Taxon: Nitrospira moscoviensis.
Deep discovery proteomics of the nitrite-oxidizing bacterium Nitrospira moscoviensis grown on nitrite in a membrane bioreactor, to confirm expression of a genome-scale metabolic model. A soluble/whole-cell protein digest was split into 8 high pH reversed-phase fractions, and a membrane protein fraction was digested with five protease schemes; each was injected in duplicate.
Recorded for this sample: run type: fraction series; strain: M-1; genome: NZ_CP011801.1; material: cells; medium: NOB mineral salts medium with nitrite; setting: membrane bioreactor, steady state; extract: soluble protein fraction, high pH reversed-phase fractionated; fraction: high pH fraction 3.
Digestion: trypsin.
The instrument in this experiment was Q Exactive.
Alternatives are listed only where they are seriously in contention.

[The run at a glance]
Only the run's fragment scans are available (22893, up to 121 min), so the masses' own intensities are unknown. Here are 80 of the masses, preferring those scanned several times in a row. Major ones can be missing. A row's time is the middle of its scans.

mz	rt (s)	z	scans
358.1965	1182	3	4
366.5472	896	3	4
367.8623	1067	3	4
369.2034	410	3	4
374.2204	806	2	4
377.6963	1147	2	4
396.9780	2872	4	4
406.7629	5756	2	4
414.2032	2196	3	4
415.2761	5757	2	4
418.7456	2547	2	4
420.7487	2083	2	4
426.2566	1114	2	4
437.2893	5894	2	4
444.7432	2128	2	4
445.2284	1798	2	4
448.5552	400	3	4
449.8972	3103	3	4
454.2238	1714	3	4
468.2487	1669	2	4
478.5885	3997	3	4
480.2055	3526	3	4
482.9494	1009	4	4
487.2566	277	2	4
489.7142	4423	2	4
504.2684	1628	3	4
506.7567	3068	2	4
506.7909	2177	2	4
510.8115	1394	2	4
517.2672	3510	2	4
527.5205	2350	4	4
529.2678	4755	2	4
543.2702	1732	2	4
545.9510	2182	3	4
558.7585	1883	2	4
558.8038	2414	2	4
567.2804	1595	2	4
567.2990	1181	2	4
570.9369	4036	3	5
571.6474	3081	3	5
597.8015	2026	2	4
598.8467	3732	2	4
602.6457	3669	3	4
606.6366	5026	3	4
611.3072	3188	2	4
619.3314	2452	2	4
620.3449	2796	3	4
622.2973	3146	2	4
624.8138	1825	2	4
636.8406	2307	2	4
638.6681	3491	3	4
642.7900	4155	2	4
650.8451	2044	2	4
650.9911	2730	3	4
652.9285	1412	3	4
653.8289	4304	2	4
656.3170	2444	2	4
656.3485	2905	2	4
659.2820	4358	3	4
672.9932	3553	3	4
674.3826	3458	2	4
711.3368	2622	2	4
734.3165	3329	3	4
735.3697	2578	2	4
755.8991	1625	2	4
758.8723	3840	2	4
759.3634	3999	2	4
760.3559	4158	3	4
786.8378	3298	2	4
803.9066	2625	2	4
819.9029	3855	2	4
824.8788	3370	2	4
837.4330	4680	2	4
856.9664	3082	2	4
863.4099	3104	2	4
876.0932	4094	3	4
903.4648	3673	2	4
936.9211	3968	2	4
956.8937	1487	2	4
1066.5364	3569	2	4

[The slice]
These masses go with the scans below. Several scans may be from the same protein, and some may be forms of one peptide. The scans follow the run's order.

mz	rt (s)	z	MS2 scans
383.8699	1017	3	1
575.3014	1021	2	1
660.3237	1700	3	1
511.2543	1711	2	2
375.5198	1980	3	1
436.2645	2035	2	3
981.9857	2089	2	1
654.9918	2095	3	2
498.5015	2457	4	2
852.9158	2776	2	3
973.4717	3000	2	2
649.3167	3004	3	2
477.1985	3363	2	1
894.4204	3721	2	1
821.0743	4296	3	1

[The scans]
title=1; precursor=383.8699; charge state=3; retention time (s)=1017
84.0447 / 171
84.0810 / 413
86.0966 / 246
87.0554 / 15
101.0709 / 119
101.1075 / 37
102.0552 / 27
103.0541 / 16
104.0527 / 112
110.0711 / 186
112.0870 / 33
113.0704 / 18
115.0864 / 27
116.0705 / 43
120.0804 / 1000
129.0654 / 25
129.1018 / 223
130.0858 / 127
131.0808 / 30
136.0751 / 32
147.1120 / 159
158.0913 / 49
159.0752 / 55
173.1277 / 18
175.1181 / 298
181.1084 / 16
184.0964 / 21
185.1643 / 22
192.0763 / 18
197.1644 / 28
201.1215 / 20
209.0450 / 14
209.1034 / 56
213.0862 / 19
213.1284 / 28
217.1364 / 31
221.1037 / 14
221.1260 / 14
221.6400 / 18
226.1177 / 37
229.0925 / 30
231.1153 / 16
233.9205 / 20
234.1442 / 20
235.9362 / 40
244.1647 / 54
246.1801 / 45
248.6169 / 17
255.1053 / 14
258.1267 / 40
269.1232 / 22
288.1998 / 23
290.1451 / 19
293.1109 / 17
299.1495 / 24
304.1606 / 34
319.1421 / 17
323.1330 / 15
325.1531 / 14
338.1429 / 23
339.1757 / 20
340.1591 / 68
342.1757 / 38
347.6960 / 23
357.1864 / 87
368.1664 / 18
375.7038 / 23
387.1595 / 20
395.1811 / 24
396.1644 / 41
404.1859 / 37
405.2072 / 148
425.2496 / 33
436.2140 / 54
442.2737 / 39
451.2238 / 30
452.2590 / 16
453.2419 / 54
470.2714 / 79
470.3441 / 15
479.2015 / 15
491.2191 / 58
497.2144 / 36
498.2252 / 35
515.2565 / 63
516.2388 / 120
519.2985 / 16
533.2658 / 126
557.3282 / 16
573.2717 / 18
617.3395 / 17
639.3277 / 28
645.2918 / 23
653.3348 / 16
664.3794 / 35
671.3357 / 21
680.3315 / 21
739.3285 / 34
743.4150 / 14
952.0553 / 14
Rank 1: KNNIFQTER, very strong, 99%
Labelled peaks: [(84.0447, "immonium E-H2O"), (84.0810, "immonium K-NH3"), (86.0966, "immonium L/I"), (87.0554, "immonium N"), (101.0709, "immonium Q"), (101.1075, "a(1)"), (102.0552, "immonium E"), (112.0870, "immonium R-NH3"), (113.0704, "b(2)-H2O^2+"), (120.0804, "immonium F"), (158.0913, "y(1)-NH3"), (175.1181, "y(1)"), (226.1177, "b(2)-NH3"), (229.0925, "internal NN"), (304.1606, "y(2)"), (339.1757, "b(3)-H2O"), (340.1591, "b(3)-NH3"), (342.1757, "internal NNI"), (357.1864, "b(3)"), (405.2072, "y(3)"), (442.2737, "a(4)"), (452.2590, "b(4)-H2O"), (453.2419, "b(4)-NH3"), (470.2714, "b(4)"), (515.2565, "y(4)-H2O"), (516.2388, "y(4)-NH3"), (533.2658, "y(4)"), (617.3395, "b(5)"), (680.3315, "y(5)")]

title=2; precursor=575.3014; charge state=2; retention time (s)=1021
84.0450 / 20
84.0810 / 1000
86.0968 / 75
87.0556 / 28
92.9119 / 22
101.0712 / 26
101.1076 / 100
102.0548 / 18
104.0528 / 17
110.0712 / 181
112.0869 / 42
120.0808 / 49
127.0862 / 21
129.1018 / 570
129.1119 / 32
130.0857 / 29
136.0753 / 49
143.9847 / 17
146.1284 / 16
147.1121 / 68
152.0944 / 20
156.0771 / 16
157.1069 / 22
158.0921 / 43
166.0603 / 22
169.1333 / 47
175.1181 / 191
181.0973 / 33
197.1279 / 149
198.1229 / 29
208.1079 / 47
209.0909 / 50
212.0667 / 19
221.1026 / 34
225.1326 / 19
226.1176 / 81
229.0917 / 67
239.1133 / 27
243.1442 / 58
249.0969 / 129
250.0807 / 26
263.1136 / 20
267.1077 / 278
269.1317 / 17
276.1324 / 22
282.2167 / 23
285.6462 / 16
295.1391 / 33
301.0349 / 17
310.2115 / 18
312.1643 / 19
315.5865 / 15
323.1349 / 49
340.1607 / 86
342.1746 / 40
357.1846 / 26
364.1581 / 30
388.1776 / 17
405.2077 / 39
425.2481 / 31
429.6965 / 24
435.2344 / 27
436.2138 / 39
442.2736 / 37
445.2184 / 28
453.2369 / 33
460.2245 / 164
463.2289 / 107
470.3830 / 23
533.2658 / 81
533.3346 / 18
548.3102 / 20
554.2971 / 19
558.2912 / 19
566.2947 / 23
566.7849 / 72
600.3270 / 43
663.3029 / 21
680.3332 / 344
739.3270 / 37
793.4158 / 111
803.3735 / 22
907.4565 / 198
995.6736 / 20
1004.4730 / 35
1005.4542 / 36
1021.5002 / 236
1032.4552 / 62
Same neutral mass as scan 1, at another charge and at about the same time. Recurring here: scan 1's b(3), y(1), y(3), y(4) and y(5).
Rank 1: KNNIFQTER, very strong, 99%
Labelled peaks: [(84.0450, "immonium E-H2O"), (84.0810, "immonium K-NH3"), (86.0968, "immonium L/I"), (87.0556, "immonium N"), (101.0712, "immonium Q"), (101.1076, "a(1)"), (102.0548, "immonium E"), (112.0869, "immonium R-NH3"), (120.0808, "immonium F"), (129.1119, "immonium R"), (157.1069, "y(1)-H2O"), (158.0921, "y(1)-NH3"), (175.1181, "y(1)"), (225.1326, "b(2)-H2O"), (226.1176, "b(2)-NH3"), (243.1442, "b(2)"), (340.1607, "b(3)-NH3"), (342.1746, "internal NNI"), (357.1846, "b(3)"), (388.1776, "y(3)-NH3"), (405.2077, "y(3)"), (533.2658, "y(4)"), (566.2947, "prec-H2O^2+"), (566.7849, "prec-NH3^2+"), (663.3029, "y(5)-NH3"), (680.3332, "y(5)"), (793.4158, "y(6)"), (907.4565, "y(7)"), (1004.4730, "y(8)-NH3"), (1021.5002, "y(8)")]

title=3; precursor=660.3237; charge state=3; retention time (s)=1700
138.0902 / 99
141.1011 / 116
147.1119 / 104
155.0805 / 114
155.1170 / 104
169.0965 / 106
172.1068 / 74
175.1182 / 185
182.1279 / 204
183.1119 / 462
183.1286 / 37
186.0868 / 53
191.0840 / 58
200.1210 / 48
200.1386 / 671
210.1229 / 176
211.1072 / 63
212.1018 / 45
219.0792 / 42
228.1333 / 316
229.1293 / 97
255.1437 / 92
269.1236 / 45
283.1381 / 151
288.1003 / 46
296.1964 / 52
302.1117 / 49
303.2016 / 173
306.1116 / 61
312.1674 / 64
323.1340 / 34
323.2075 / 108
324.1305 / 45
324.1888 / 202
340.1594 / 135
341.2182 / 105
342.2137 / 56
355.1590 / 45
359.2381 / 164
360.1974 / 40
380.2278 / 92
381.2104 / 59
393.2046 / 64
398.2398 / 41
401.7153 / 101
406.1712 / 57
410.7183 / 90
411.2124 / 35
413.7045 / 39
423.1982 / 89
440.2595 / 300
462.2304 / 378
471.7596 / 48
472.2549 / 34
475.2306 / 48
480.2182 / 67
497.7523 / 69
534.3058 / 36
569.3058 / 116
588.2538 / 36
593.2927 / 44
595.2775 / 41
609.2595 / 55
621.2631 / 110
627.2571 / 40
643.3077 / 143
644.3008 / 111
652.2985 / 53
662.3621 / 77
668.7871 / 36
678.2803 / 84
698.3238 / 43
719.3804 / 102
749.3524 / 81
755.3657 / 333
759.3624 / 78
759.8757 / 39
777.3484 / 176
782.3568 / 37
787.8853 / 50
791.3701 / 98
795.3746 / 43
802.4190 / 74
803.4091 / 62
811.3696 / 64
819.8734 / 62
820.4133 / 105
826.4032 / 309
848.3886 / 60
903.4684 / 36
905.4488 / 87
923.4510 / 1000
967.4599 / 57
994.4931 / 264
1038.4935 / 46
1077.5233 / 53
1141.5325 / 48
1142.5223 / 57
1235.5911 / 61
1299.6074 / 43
Rank 1: QVLGPGQGTM[+15.9949]APAGEEHGVK, very strong, 99%
Labelled peaks: [(141.1011, "internal AP-CO"), (147.1119, "y(1)"), (155.0805, "internal GP"), (169.0965, "internal AP"), (186.0868, "internal GQ"), (191.0840, "internal M[+15.9949]A-CO"), (200.1386, "a(2)"), (210.1229, "b(2)-H2O"), (211.1072, "b(2)-NH3"), (212.1018, "internal GPG"), (219.0792, "internal M[+15.9949]A"), (228.1333, "b(2)"), (283.1381, "internal PGQ"), (288.1003, "internal GTM[+15.9949]-H2O"), (303.2016, "y(3)"), (306.1116, "internal GTM[+15.9949]"), (323.2075, "b(3)-H2O"), (324.1305, "internal EHG"), (324.1888, "b(3)-NH3"), (340.1594, "internal GPGQ"), (341.2182, "b(3)"), (355.1590, "internal PAGE"), (380.2278, "b(4)-H2O"), (381.2104, "b(4)-NH3"), (398.2398, "b(4)"), (413.7045, "y(8)^2+"), (423.1982, "internal EHGV"), (440.2595, "y(4)"), (462.2304, "y(9)^2+"), (497.7523, "y(10)^2+"), (534.3058, "b(6)-H2O"), (569.3058, "y(5)"), (621.2631, "internal PAGEEH"), (662.3621, "b(7)-H2O"), (719.3804, "b(8)-H2O"), (755.3657, "y(7)"), (782.3568, "y(16)-H2O^2+"), (791.3701, "y(16)^2+"), (811.3696, "y(17)-NH3^2+"), (819.8734, "y(17)^2+"), (826.4032, "y(8)"), (905.4488, "y(9)-H2O"), (923.4510, "y(9)"), (967.4599, "b(10)-H2O"), (994.4931, "y(10)"), (1038.4935, "b(11)-H2O"), (1077.5233, "y(11)-CH4SO"), (1141.5325, "y(11)"), (1235.5911, "y(13)-CH4SO"), (1299.6074, "y(13)")]

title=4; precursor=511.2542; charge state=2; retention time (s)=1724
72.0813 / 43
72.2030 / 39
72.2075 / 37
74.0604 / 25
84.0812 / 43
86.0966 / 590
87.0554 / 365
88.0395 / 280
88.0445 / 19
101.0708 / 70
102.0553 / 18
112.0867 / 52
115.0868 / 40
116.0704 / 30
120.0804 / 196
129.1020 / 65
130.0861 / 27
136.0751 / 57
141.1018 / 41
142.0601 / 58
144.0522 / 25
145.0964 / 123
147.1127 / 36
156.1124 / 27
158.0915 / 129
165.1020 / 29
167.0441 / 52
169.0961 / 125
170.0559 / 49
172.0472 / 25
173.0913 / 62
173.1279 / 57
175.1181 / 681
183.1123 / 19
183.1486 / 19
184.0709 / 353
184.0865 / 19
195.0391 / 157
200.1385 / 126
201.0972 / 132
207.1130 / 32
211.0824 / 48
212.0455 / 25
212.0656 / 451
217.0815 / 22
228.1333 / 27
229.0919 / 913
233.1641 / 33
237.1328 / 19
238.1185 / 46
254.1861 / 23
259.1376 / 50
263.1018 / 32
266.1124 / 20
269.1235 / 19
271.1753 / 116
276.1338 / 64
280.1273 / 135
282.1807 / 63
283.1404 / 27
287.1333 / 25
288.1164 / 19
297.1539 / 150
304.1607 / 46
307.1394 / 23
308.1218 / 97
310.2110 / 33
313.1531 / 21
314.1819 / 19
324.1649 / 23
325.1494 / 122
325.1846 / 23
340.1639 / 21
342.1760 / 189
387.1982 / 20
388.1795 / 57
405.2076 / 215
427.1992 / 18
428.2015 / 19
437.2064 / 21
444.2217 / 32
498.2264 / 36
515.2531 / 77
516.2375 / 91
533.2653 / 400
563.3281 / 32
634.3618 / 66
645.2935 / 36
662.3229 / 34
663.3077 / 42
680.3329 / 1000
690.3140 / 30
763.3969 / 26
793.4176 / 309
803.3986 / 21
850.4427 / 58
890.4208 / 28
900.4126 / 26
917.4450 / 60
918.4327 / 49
Relative to scan 1, this peptide measures about 128.09 Da lighter. Shared peaks include that scan's y(1), y(2), y(3), y(4) and y(5). Moved by the same mass: scan 1's b(3) to 229.0919 (b(2) here), b(4) to 342.1760 (b(3) here).
Rank 1: NNIFQTER, very strong, 99%
Labelled peaks: [(74.0604, "immonium T"), (86.0966, "immonium L/I"), (87.0554, "a(1)"), (101.0708, "immonium Q"), (102.0553, "immonium E"), (112.0867, "immonium R-NH3"), (120.0804, "immonium F"), (158.0915, "y(1)-NH3"), (175.1181, "y(1)"), (200.1385, "internal NI-CO"), (201.0972, "a(2)"), (211.0824, "b(2)-H2O"), (212.0656, "b(2)-NH3"), (228.1333, "internal NI"), (229.0919, "b(2)"), (276.1338, "internal FQ"), (287.1333, "y(2)-NH3"), (304.1607, "y(2)"), (314.1819, "a(3)"), (324.1649, "b(3)-H2O"), (325.1494, "b(3)-NH3"), (342.1760, "b(3)"), (387.1982, "y(3)-H2O"), (388.1795, "y(3)-NH3"), (405.2076, "y(3)"), (515.2531, "y(4)-H2O"), (516.2375, "y(4)-NH3"), (533.2653, "y(4)"), (662.3229, "y(5)-H2O"), (663.3077, "y(5)-NH3"), (680.3329, "y(5)"), (793.4176, "y(6)")]

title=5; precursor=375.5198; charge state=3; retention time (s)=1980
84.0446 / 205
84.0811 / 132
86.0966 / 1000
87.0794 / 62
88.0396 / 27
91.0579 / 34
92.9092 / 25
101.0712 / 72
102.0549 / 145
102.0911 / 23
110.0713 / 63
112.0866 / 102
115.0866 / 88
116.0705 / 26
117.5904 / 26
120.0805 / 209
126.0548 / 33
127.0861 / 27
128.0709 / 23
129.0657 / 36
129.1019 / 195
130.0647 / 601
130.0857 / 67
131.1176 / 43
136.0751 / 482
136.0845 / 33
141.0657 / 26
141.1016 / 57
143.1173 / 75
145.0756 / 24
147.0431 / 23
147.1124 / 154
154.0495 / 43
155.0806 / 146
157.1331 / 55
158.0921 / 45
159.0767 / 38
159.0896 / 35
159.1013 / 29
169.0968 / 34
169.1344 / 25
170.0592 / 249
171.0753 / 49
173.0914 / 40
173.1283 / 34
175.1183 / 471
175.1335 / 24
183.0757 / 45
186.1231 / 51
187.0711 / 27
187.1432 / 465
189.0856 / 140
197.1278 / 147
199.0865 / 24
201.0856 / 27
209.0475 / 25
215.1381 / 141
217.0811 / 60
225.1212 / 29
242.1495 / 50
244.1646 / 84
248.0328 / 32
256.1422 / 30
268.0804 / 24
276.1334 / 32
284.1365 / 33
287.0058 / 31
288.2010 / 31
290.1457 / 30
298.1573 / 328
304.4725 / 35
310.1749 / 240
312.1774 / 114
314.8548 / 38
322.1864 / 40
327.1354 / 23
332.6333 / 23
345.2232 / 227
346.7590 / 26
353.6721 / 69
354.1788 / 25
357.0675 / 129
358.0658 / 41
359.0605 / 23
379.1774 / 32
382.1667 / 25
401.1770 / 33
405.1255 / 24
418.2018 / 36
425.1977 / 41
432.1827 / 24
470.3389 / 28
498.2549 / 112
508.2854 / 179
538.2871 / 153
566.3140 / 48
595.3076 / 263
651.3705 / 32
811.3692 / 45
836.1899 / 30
Rank 1: EALSEPWHR, very strong, 99%
Labelled peaks: [(84.0446, "immonium E-H2O"), (86.0966, "immonium L/I"), (102.0549, "a(1)"), (110.0713, "immonium H"), (112.0866, "immonium R-NH3"), (158.0921, "y(1)-NH3"), (159.0896, "immonium W"), (173.0914, "a(2)"), (175.1183, "y(1)"), (183.0757, "b(2)-H2O"), (201.0856, "b(2)"), (298.1573, "y(4)^2+"), (312.1774, "y(2)"), (353.6721, "y(5)-H2O^2+"), (498.2549, "y(3)"), (595.3076, "y(4)")]

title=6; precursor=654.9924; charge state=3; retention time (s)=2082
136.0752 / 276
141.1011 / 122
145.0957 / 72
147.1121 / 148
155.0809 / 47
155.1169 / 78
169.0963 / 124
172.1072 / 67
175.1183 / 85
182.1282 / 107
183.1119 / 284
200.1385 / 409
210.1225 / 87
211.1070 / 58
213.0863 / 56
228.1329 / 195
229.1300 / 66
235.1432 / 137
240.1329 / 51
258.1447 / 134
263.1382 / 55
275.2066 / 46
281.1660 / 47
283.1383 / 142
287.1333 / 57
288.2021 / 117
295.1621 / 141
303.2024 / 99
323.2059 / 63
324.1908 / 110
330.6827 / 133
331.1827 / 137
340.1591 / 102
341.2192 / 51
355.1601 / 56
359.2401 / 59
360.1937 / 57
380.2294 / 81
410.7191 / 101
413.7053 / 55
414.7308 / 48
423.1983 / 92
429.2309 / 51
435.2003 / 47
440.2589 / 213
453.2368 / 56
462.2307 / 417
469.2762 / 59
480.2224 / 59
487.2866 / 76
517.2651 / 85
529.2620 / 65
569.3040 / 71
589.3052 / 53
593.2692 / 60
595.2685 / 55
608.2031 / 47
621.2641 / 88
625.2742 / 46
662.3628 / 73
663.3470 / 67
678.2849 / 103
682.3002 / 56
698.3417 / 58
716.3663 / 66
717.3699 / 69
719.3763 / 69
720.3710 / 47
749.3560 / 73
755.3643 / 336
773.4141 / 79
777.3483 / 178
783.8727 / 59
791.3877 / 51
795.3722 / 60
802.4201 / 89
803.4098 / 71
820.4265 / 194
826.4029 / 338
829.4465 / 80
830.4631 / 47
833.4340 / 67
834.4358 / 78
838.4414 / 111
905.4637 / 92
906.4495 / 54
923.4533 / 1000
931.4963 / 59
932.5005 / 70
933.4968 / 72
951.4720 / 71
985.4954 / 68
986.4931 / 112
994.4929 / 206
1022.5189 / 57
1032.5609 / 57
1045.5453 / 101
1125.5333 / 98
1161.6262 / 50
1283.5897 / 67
Against scan 3, this peptide measures about 15.99 Da lighter. Recurring here: scan 3's y(4), y(5), y(7), y(8), y(8)^2+, y(9), y(9)^2+ and y(10). Shifted by that mass: scan 3's y(11) to 1125.5333, y(13) to 1283.5897.
Rank 1: QVLGPGQGTMAPAGEEHGVK, very strong, 99%
Labelled peaks: [(141.1011, "internal AP-CO"), (147.1121, "y(1)"), (155.0809, "internal GP"), (169.0963, "internal AP"), (200.1385, "a(2)"), (210.1225, "b(2)-H2O"), (211.1070, "b(2)-NH3"), (228.1329, "b(2)"), (240.1329, "internal APA"), (283.1383, "internal PGQ"), (287.1333, "internal QGT"), (303.2024, "y(3)"), (323.2059, "b(3)-H2O"), (324.1908, "b(3)-NH3"), (340.1591, "internal GPGQ"), (341.2192, "b(3)"), (355.1601, "internal PAGE"), (380.2294, "b(4)-H2O"), (413.7053, "y(8)^2+"), (423.1983, "internal EHGV"), (440.2589, "y(4)"), (462.2307, "y(9)^2+"), (569.3040, "y(5)"), (621.2641, "internal PAGEEH"), (662.3628, "b(7)-H2O"), (663.3470, "b(7)-NH3"), (698.3417, "y(6)"), (719.3763, "b(8)-H2O"), (720.3710, "b(8)-NH3"), (755.3643, "y(7)"), (820.4265, "b(9)-H2O"), (826.4029, "y(8)"), (838.4414, "b(9)"), (923.4533, "y(9)"), (951.4720, "b(10)-H2O"), (994.4929, "y(10)"), (1125.5333, "y(11)"), (1283.5897, "y(13)")]

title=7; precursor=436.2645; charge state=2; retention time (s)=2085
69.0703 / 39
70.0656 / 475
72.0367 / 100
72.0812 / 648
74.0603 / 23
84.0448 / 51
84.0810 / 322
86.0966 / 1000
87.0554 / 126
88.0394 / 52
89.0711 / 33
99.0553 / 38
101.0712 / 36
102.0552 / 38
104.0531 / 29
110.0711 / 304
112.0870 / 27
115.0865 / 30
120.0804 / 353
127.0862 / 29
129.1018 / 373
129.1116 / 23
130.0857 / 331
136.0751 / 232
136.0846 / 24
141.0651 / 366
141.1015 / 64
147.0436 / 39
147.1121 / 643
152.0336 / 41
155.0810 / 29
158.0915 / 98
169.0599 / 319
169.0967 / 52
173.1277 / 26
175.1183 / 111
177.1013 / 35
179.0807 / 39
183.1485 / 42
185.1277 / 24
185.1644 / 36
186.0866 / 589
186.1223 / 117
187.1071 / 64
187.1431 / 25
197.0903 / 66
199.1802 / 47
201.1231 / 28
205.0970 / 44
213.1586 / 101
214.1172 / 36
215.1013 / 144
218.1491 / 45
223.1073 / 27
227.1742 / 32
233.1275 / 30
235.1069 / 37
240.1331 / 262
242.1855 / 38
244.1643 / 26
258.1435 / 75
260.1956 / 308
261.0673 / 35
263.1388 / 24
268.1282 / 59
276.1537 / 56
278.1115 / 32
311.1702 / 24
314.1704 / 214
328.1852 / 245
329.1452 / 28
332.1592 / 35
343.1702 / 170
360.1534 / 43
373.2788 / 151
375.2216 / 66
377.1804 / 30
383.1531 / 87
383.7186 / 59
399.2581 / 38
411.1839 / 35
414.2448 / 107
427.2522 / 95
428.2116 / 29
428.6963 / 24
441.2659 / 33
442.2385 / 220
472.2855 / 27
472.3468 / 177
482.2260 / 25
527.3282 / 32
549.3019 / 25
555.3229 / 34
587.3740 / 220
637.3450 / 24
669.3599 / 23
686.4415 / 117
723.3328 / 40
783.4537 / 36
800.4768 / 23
Rank 1: ANVDVLIK, very strong, 99%
Labelled peaks: [(72.0812, "immonium V"), (84.0810, "immonium K-NH3"), (86.0966, "immonium L/I"), (87.0554, "immonium N"), (88.0394, "immonium D"), (129.1018, "y(1)-H2O"), (130.0857, "y(1)-NH3"), (147.1121, "y(1)"), (158.0915, "a(2)"), (169.0599, "b(2)-NH3"), (185.1644, "internal VL-CO"), (186.0866, "b(2)"), (186.1223, "internal NV-CO"), (187.1071, "internal VD-CO"), (199.1802, "internal LI-CO"), (213.1586, "internal VL"), (214.1172, "internal NV"), (215.1013, "internal VD"), (227.1742, "internal LI"), (242.1855, "y(2)-H2O"), (260.1956, "y(2)"), (268.1282, "b(3)-NH3"), (314.1704, "internal VDV"), (328.1852, "internal DVL"), (329.1452, "internal NVD"), (373.2788, "y(3)"), (383.1531, "b(4)-NH3"), (427.2522, "internal VDVL"), (428.2116, "internal NVDV"), (441.2659, "internal DVLI"), (472.3468, "y(4)"), (482.2260, "b(5)-NH3"), (587.3740, "y(5)"), (686.4415, "y(6)"), (783.4537, "y(7)-NH3"), (800.4768, "y(7)")]

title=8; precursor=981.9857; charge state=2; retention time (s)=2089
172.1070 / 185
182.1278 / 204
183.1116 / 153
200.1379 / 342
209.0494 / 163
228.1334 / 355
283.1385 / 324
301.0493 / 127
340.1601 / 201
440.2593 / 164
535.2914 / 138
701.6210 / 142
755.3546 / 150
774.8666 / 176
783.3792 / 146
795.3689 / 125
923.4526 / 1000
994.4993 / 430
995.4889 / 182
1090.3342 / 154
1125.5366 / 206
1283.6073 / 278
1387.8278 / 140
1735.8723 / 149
The same neutral mass as scan 6, at another charge and at about the same time. Recurring here: scan 6's b(2), y(4), y(7), y(9), y(10), y(11) and y(13).
Rank 1: QVLGPGQGTMAPAGEEHGVK, strong, 90%
Labelled peaks: [(200.1379, "a(2)"), (228.1334, "b(2)"), (283.1385, "internal PGQ"), (340.1601, "internal GPGQ"), (440.2593, "y(4)"), (535.2914, "b(6)-NH3"), (755.3546, "y(7)"), (774.8666, "y(16)-NH3^2+"), (783.3792, "y(16)^2+"), (923.4526, "y(9)"), (994.4993, "y(10)"), (1125.5366, "y(11)"), (1283.6073, "y(13)"), (1735.8723, "y(18)")]

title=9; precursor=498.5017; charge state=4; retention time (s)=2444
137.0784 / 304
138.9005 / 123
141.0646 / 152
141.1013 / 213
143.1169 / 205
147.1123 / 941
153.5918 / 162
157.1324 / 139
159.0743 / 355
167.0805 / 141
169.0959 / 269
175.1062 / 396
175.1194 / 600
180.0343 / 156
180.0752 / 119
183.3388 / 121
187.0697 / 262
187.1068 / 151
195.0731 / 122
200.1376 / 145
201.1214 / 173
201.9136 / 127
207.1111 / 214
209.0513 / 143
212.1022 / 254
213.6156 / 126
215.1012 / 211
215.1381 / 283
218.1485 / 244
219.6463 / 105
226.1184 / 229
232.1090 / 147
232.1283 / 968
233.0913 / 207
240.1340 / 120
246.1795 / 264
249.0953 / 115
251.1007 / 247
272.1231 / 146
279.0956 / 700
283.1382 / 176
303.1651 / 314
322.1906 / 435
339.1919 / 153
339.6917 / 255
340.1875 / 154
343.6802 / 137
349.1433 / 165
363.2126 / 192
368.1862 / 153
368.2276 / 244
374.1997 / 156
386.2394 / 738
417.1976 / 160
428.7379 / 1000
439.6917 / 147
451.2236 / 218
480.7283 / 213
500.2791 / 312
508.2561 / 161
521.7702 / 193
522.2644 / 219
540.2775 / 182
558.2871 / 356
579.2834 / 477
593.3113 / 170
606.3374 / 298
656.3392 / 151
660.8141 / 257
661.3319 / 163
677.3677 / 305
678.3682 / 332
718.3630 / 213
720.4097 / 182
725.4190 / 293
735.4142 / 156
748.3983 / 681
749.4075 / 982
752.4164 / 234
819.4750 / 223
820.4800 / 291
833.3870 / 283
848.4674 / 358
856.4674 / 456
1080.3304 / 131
Rank 1: GTKVDGIYDADPMKNPAAK, very strong, 99%
Labelled peaks: [(141.0646, "b(2)-H2O"), (147.1123, "y(1)"), (159.0743, "b(2)"), (200.1376, "y(2)-H2O"), (201.1214, "y(2)-NH3"), (218.1485, "y(2)"), (240.1340, "internal PAA"), (272.1231, "internal VDG"), (283.1382, "internal NPA"), (368.2276, "b(4)-H2O"), (386.2394, "b(4)"), (428.7379, "y(8)^2+"), (500.2791, "y(5)"), (521.7702, "y(10)^2+"), (540.2775, "b(6)-H2O"), (558.2871, "b(6)"), (579.2834, "y(11)^2+"), (660.8141, "y(12)^2+"), (856.4674, "y(8)")]

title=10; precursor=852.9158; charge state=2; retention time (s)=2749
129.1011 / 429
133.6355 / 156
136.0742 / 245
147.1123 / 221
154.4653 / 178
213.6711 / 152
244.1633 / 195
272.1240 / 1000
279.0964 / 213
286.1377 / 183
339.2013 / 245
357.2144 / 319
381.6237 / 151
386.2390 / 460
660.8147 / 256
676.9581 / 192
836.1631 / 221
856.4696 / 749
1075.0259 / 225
Relative to scan 9, this peptide measures about 286.16 Da lighter. The peaks in common include that scan's y(1), y(8) and y(12)^2+. Shifted by that mass: that scan's b(6) to 272.1240 (b(3) here).
Rank 1: VDGIYDADPMKNPAAK, strong, 90%
Labelled peaks: [(129.1011, "y(1)-H2O"), (136.0742, "immonium Y"), (147.1123, "y(1)"), (272.1240, "b(3)"), (279.0964, "internal YD"), (286.1377, "internal DGI"), (386.2390, "y(4)"), (660.8147, "y(12)^2+"), (856.4696, "y(8)")]

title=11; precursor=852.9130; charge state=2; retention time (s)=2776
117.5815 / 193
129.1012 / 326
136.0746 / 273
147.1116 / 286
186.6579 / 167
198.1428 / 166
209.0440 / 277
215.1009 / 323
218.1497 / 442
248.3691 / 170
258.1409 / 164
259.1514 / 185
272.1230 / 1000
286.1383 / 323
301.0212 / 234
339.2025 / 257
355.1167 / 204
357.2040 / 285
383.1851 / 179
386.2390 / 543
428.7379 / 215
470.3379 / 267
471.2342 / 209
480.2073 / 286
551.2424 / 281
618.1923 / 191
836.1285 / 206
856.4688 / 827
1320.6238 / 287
The same precursor as scan 10 and at about the same time. Shared peaks include scan 10's b(3), y(1), y(4) and y(8).
Rank 1: VDGIYDADPMKNPAAK, strong, 90%
Labelled peaks: [(129.1012, "y(1)-H2O"), (136.0746, "immonium Y"), (147.1116, "y(1)"), (215.1009, "b(2)"), (218.1497, "y(2)"), (272.1230, "b(3)"), (286.1383, "internal DGI"), (386.2390, "y(4)"), (428.7379, "y(8)^2+"), (471.2342, "internal PMKN"), (856.4688, "y(8)"), (1320.6238, "y(12)")]

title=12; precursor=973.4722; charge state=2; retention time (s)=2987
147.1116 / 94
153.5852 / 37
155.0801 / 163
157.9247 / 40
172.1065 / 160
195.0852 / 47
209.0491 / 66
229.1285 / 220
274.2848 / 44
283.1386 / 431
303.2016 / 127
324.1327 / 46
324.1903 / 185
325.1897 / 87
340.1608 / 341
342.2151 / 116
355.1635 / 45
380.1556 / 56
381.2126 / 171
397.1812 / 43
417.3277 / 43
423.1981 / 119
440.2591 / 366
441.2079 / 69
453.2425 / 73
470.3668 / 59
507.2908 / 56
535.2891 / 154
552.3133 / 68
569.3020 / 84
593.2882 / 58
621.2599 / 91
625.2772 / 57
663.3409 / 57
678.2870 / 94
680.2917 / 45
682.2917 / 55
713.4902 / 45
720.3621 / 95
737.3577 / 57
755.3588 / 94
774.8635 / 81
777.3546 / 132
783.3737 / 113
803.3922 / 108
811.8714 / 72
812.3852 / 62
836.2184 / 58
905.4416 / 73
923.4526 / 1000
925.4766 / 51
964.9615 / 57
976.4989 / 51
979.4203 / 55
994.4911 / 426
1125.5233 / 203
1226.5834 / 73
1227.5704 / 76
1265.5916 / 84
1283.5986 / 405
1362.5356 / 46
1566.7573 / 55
Relative to scan 6, the neutral mass is about 17.03 Da lighter. The peaks in common include scan 6's y(3), y(4), y(5), y(7), y(9), y(10), y(11) and y(13). Shifted by that mass: scan 6's b(3) to 324.1903.
Rank 1: [-17.0265]-QVLGPGQGTMAPAGEEHGVK, very strong, 99%
Labelled peaks: [(147.1116, "y(1)"), (155.0801, "internal GP"), (195.0852, "internal HG"), (283.1386, "internal PGQ"), (303.2016, "y(3)"), (324.1903, "b(3)"), (340.1608, "internal GPGQ"), (381.2126, "b(4)"), (423.1981, "internal EHGV"), (440.2591, "y(4)"), (441.2079, "internal PGQGT"), (507.2908, "a(6)"), (535.2891, "b(6)"), (569.3020, "y(5)"), (621.2599, "internal PAGEEH"), (663.3409, "b(7)"), (720.3621, "b(8)"), (737.3577, "y(7)-H2O"), (755.3588, "y(7)"), (774.8635, "y(16)-NH3^2+"), (783.3737, "y(16)^2+"), (803.3922, "b(9)-H2O"), (811.8714, "y(17)^2+"), (905.4416, "y(9)-H2O"), (923.4526, "y(9)"), (964.9615, "prec-NH3^2+"), (994.4911, "y(10)"), (1125.5233, "y(11)"), (1226.5834, "y(12)"), (1265.5916, "y(13)-H2O"), (1283.5986, "y(13)")]

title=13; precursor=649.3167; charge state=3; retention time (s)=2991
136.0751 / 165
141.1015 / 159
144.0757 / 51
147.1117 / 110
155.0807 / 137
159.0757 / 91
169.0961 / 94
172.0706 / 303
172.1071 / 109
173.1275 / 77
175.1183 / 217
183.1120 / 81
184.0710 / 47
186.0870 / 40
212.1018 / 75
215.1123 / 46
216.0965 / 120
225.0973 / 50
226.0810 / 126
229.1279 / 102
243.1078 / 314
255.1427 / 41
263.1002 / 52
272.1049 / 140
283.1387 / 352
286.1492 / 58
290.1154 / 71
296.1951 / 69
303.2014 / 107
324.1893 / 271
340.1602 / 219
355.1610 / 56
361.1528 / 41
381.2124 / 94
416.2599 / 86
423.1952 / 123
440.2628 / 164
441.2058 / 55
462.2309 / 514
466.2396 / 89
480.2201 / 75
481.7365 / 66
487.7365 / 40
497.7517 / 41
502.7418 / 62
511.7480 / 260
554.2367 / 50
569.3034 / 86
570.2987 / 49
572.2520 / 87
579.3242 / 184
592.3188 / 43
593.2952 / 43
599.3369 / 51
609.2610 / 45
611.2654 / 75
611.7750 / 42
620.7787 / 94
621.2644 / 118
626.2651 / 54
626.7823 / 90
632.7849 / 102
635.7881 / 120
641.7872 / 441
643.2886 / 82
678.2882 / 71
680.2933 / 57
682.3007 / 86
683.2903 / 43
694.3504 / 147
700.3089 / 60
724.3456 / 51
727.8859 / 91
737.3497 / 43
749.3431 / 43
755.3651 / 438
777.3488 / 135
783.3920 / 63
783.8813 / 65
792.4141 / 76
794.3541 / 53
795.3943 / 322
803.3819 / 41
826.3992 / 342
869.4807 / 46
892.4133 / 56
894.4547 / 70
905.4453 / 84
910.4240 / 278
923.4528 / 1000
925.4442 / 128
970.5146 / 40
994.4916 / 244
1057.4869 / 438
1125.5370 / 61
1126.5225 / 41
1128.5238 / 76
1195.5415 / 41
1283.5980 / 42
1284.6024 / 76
Same neutral mass as scan 12, at another charge and at about the same time. Shared peaks include scan 12's y(3), y(4), y(5), y(7), y(9), y(10), y(11) and y(13).
Rank 1: [-17.0265]-QVLGPGQGTMAPAGEEHGVK, very strong, 99%
Labelled peaks: [(147.1117, "y(1)"), (183.1120, "a(2)"), (212.1018, "internal GPG"), (272.1049, "internal GTM-H2O"), (283.1387, "internal PGQ"), (290.1154, "internal GTM"), (296.1951, "a(3)"), (303.2014, "y(3)"), (324.1893, "b(3)"), (340.1602, "internal GPGQ"), (355.1610, "internal PAGE"), (361.1528, "internal GTMA"), (381.2124, "b(4)"), (423.1952, "internal EHGV"), (440.2628, "y(4)"), (441.2058, "internal PGQGT"), (462.2309, "y(9)^2+"), (497.7517, "y(10)^2+"), (569.3034, "y(5)"), (621.2644, "internal PAGEEH"), (737.3497, "y(7)-H2O"), (755.3651, "y(7)"), (826.3992, "y(8)"), (905.4453, "y(9)-H2O"), (923.4528, "y(9)"), (994.4916, "y(10)"), (1125.5370, "y(11)"), (1283.5980, "y(13)")]
Likely also present: NGAFDTDLYQR, 2+, precursor 650.30. Ions: b(2) 172.0706, y(1) 175.1183, b(3) 243.1078, y(3) 466.2396, y(4) 579.3242, y(5) 694.3504, y(6) 795.3943, y(7) 910.4240, y(8) 1057.4869, y(9) 1128.5238

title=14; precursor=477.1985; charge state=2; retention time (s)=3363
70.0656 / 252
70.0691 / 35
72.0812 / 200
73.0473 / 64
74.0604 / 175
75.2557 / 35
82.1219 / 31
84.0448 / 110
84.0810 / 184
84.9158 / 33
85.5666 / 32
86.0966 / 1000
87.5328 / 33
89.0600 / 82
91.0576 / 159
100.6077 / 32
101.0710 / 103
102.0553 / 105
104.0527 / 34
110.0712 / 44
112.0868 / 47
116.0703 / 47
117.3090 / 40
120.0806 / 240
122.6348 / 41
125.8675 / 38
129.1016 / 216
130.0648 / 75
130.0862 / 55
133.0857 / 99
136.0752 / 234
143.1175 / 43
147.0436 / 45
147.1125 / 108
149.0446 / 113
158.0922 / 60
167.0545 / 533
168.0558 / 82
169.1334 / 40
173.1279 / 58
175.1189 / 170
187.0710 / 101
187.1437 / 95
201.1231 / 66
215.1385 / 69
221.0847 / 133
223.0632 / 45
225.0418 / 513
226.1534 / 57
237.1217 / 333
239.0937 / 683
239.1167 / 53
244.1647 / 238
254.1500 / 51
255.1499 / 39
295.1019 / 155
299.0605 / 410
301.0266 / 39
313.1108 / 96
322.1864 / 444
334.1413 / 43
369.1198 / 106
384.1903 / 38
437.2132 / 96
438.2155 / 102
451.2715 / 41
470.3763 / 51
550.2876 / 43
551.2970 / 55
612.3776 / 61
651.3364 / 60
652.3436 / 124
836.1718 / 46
Rank 1: unknown

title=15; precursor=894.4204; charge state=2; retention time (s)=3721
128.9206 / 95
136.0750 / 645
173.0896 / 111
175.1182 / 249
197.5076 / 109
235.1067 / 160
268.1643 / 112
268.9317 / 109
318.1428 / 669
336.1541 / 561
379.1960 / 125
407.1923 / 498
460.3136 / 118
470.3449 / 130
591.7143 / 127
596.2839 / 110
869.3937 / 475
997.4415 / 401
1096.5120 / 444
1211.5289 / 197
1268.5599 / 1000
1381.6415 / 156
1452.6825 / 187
Rank 1: ATYAIGDVQGC[+57.0215]YSNLR, very strong, 99%
Labelled peaks: [(136.0750, "immonium Y"), (173.0896, "b(2)"), (175.1182, "y(1)"), (235.1067, "internal YA"), (318.1428, "b(3)-H2O"), (336.1541, "b(3)"), (379.1960, "a(4)"), (407.1923, "b(4)"), (869.3937, "y(7)"), (997.4415, "y(8)"), (1096.5120, "y(9)"), (1211.5289, "y(10)"), (1268.5599, "y(11)"), (1381.6415, "y(12)"), (1452.6825, "y(13)")]

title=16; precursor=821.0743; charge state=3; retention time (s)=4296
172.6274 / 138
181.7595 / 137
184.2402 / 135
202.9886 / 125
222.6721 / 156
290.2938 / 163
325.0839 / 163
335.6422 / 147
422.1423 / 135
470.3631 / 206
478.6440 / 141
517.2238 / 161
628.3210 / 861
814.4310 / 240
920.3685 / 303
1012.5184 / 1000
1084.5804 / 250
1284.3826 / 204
Rank 1: none found

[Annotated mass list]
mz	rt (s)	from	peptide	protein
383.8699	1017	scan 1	KNNIFQTER	Cupin type-2 domain-containing protein (A0A0K2GFA1)
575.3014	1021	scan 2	KNNIFQTER	Cupin type-2 domain-containing protein (A0A0K2GFA1)
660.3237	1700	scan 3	QVLGPGQGTM[+15.9949]APAGEEHGVK	Cupin type-2 domain-containing protein (A0A0K2GFA1)
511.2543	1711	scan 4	NNIFQTER	Cupin type-2 domain-containing protein (A0A0K2GFA1)
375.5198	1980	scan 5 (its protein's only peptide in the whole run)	EALSEPWHR	fdx (rests on one peptide)
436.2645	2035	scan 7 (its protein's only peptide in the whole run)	ANVDVLIK	Carboxypeptidase regulatory-like domain-containing protein (A0A0K2G867) (rests on one peptide)
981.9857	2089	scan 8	QVLGPGQGTMAPAGEEHGVK	Cupin type-2 domain-containing protein (A0A0K2GFA1)
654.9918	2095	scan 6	QVLGPGQGTMAPAGEEHGVK	Cupin type-2 domain-containing protein (A0A0K2GFA1)
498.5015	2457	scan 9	GTKVDGIYDADPMKNPAAK	pyrH
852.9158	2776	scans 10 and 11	VDGIYDADPMKNPAAK	pyrH
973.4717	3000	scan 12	[-17.0265]-QVLGPGQGTMAPAGEEHGVK	Cupin type-2 domain-containing protein (A0A0K2GFA1)
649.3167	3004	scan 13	[-17.0265]-QVLGPGQGTMAPAGEEHGVK	Cupin type-2 domain-containing protein (A0A0K2GFA1)
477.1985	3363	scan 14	not assigned	-
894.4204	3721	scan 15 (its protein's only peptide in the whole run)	ATYAIGDVQGC[+57.0215]YSNLR	apaH (rests on one peptide)
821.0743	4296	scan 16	not assigned	-

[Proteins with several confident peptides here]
- Scans 1, 2, 3, 4, 6, 8, 12 and 13: 3 peptides of Cupin type-2 domain-containing protein (NITMOv2_3236, A0A0K2GFA1). These scans cover residues 19-27 and 69-88 of its 105 residues.
- Scans 9, 10 and 11: 2 peptides of Uridylate kinase (pyrH, A0A0K2GB29). These scans cover residues 161-179 of its 241 residues.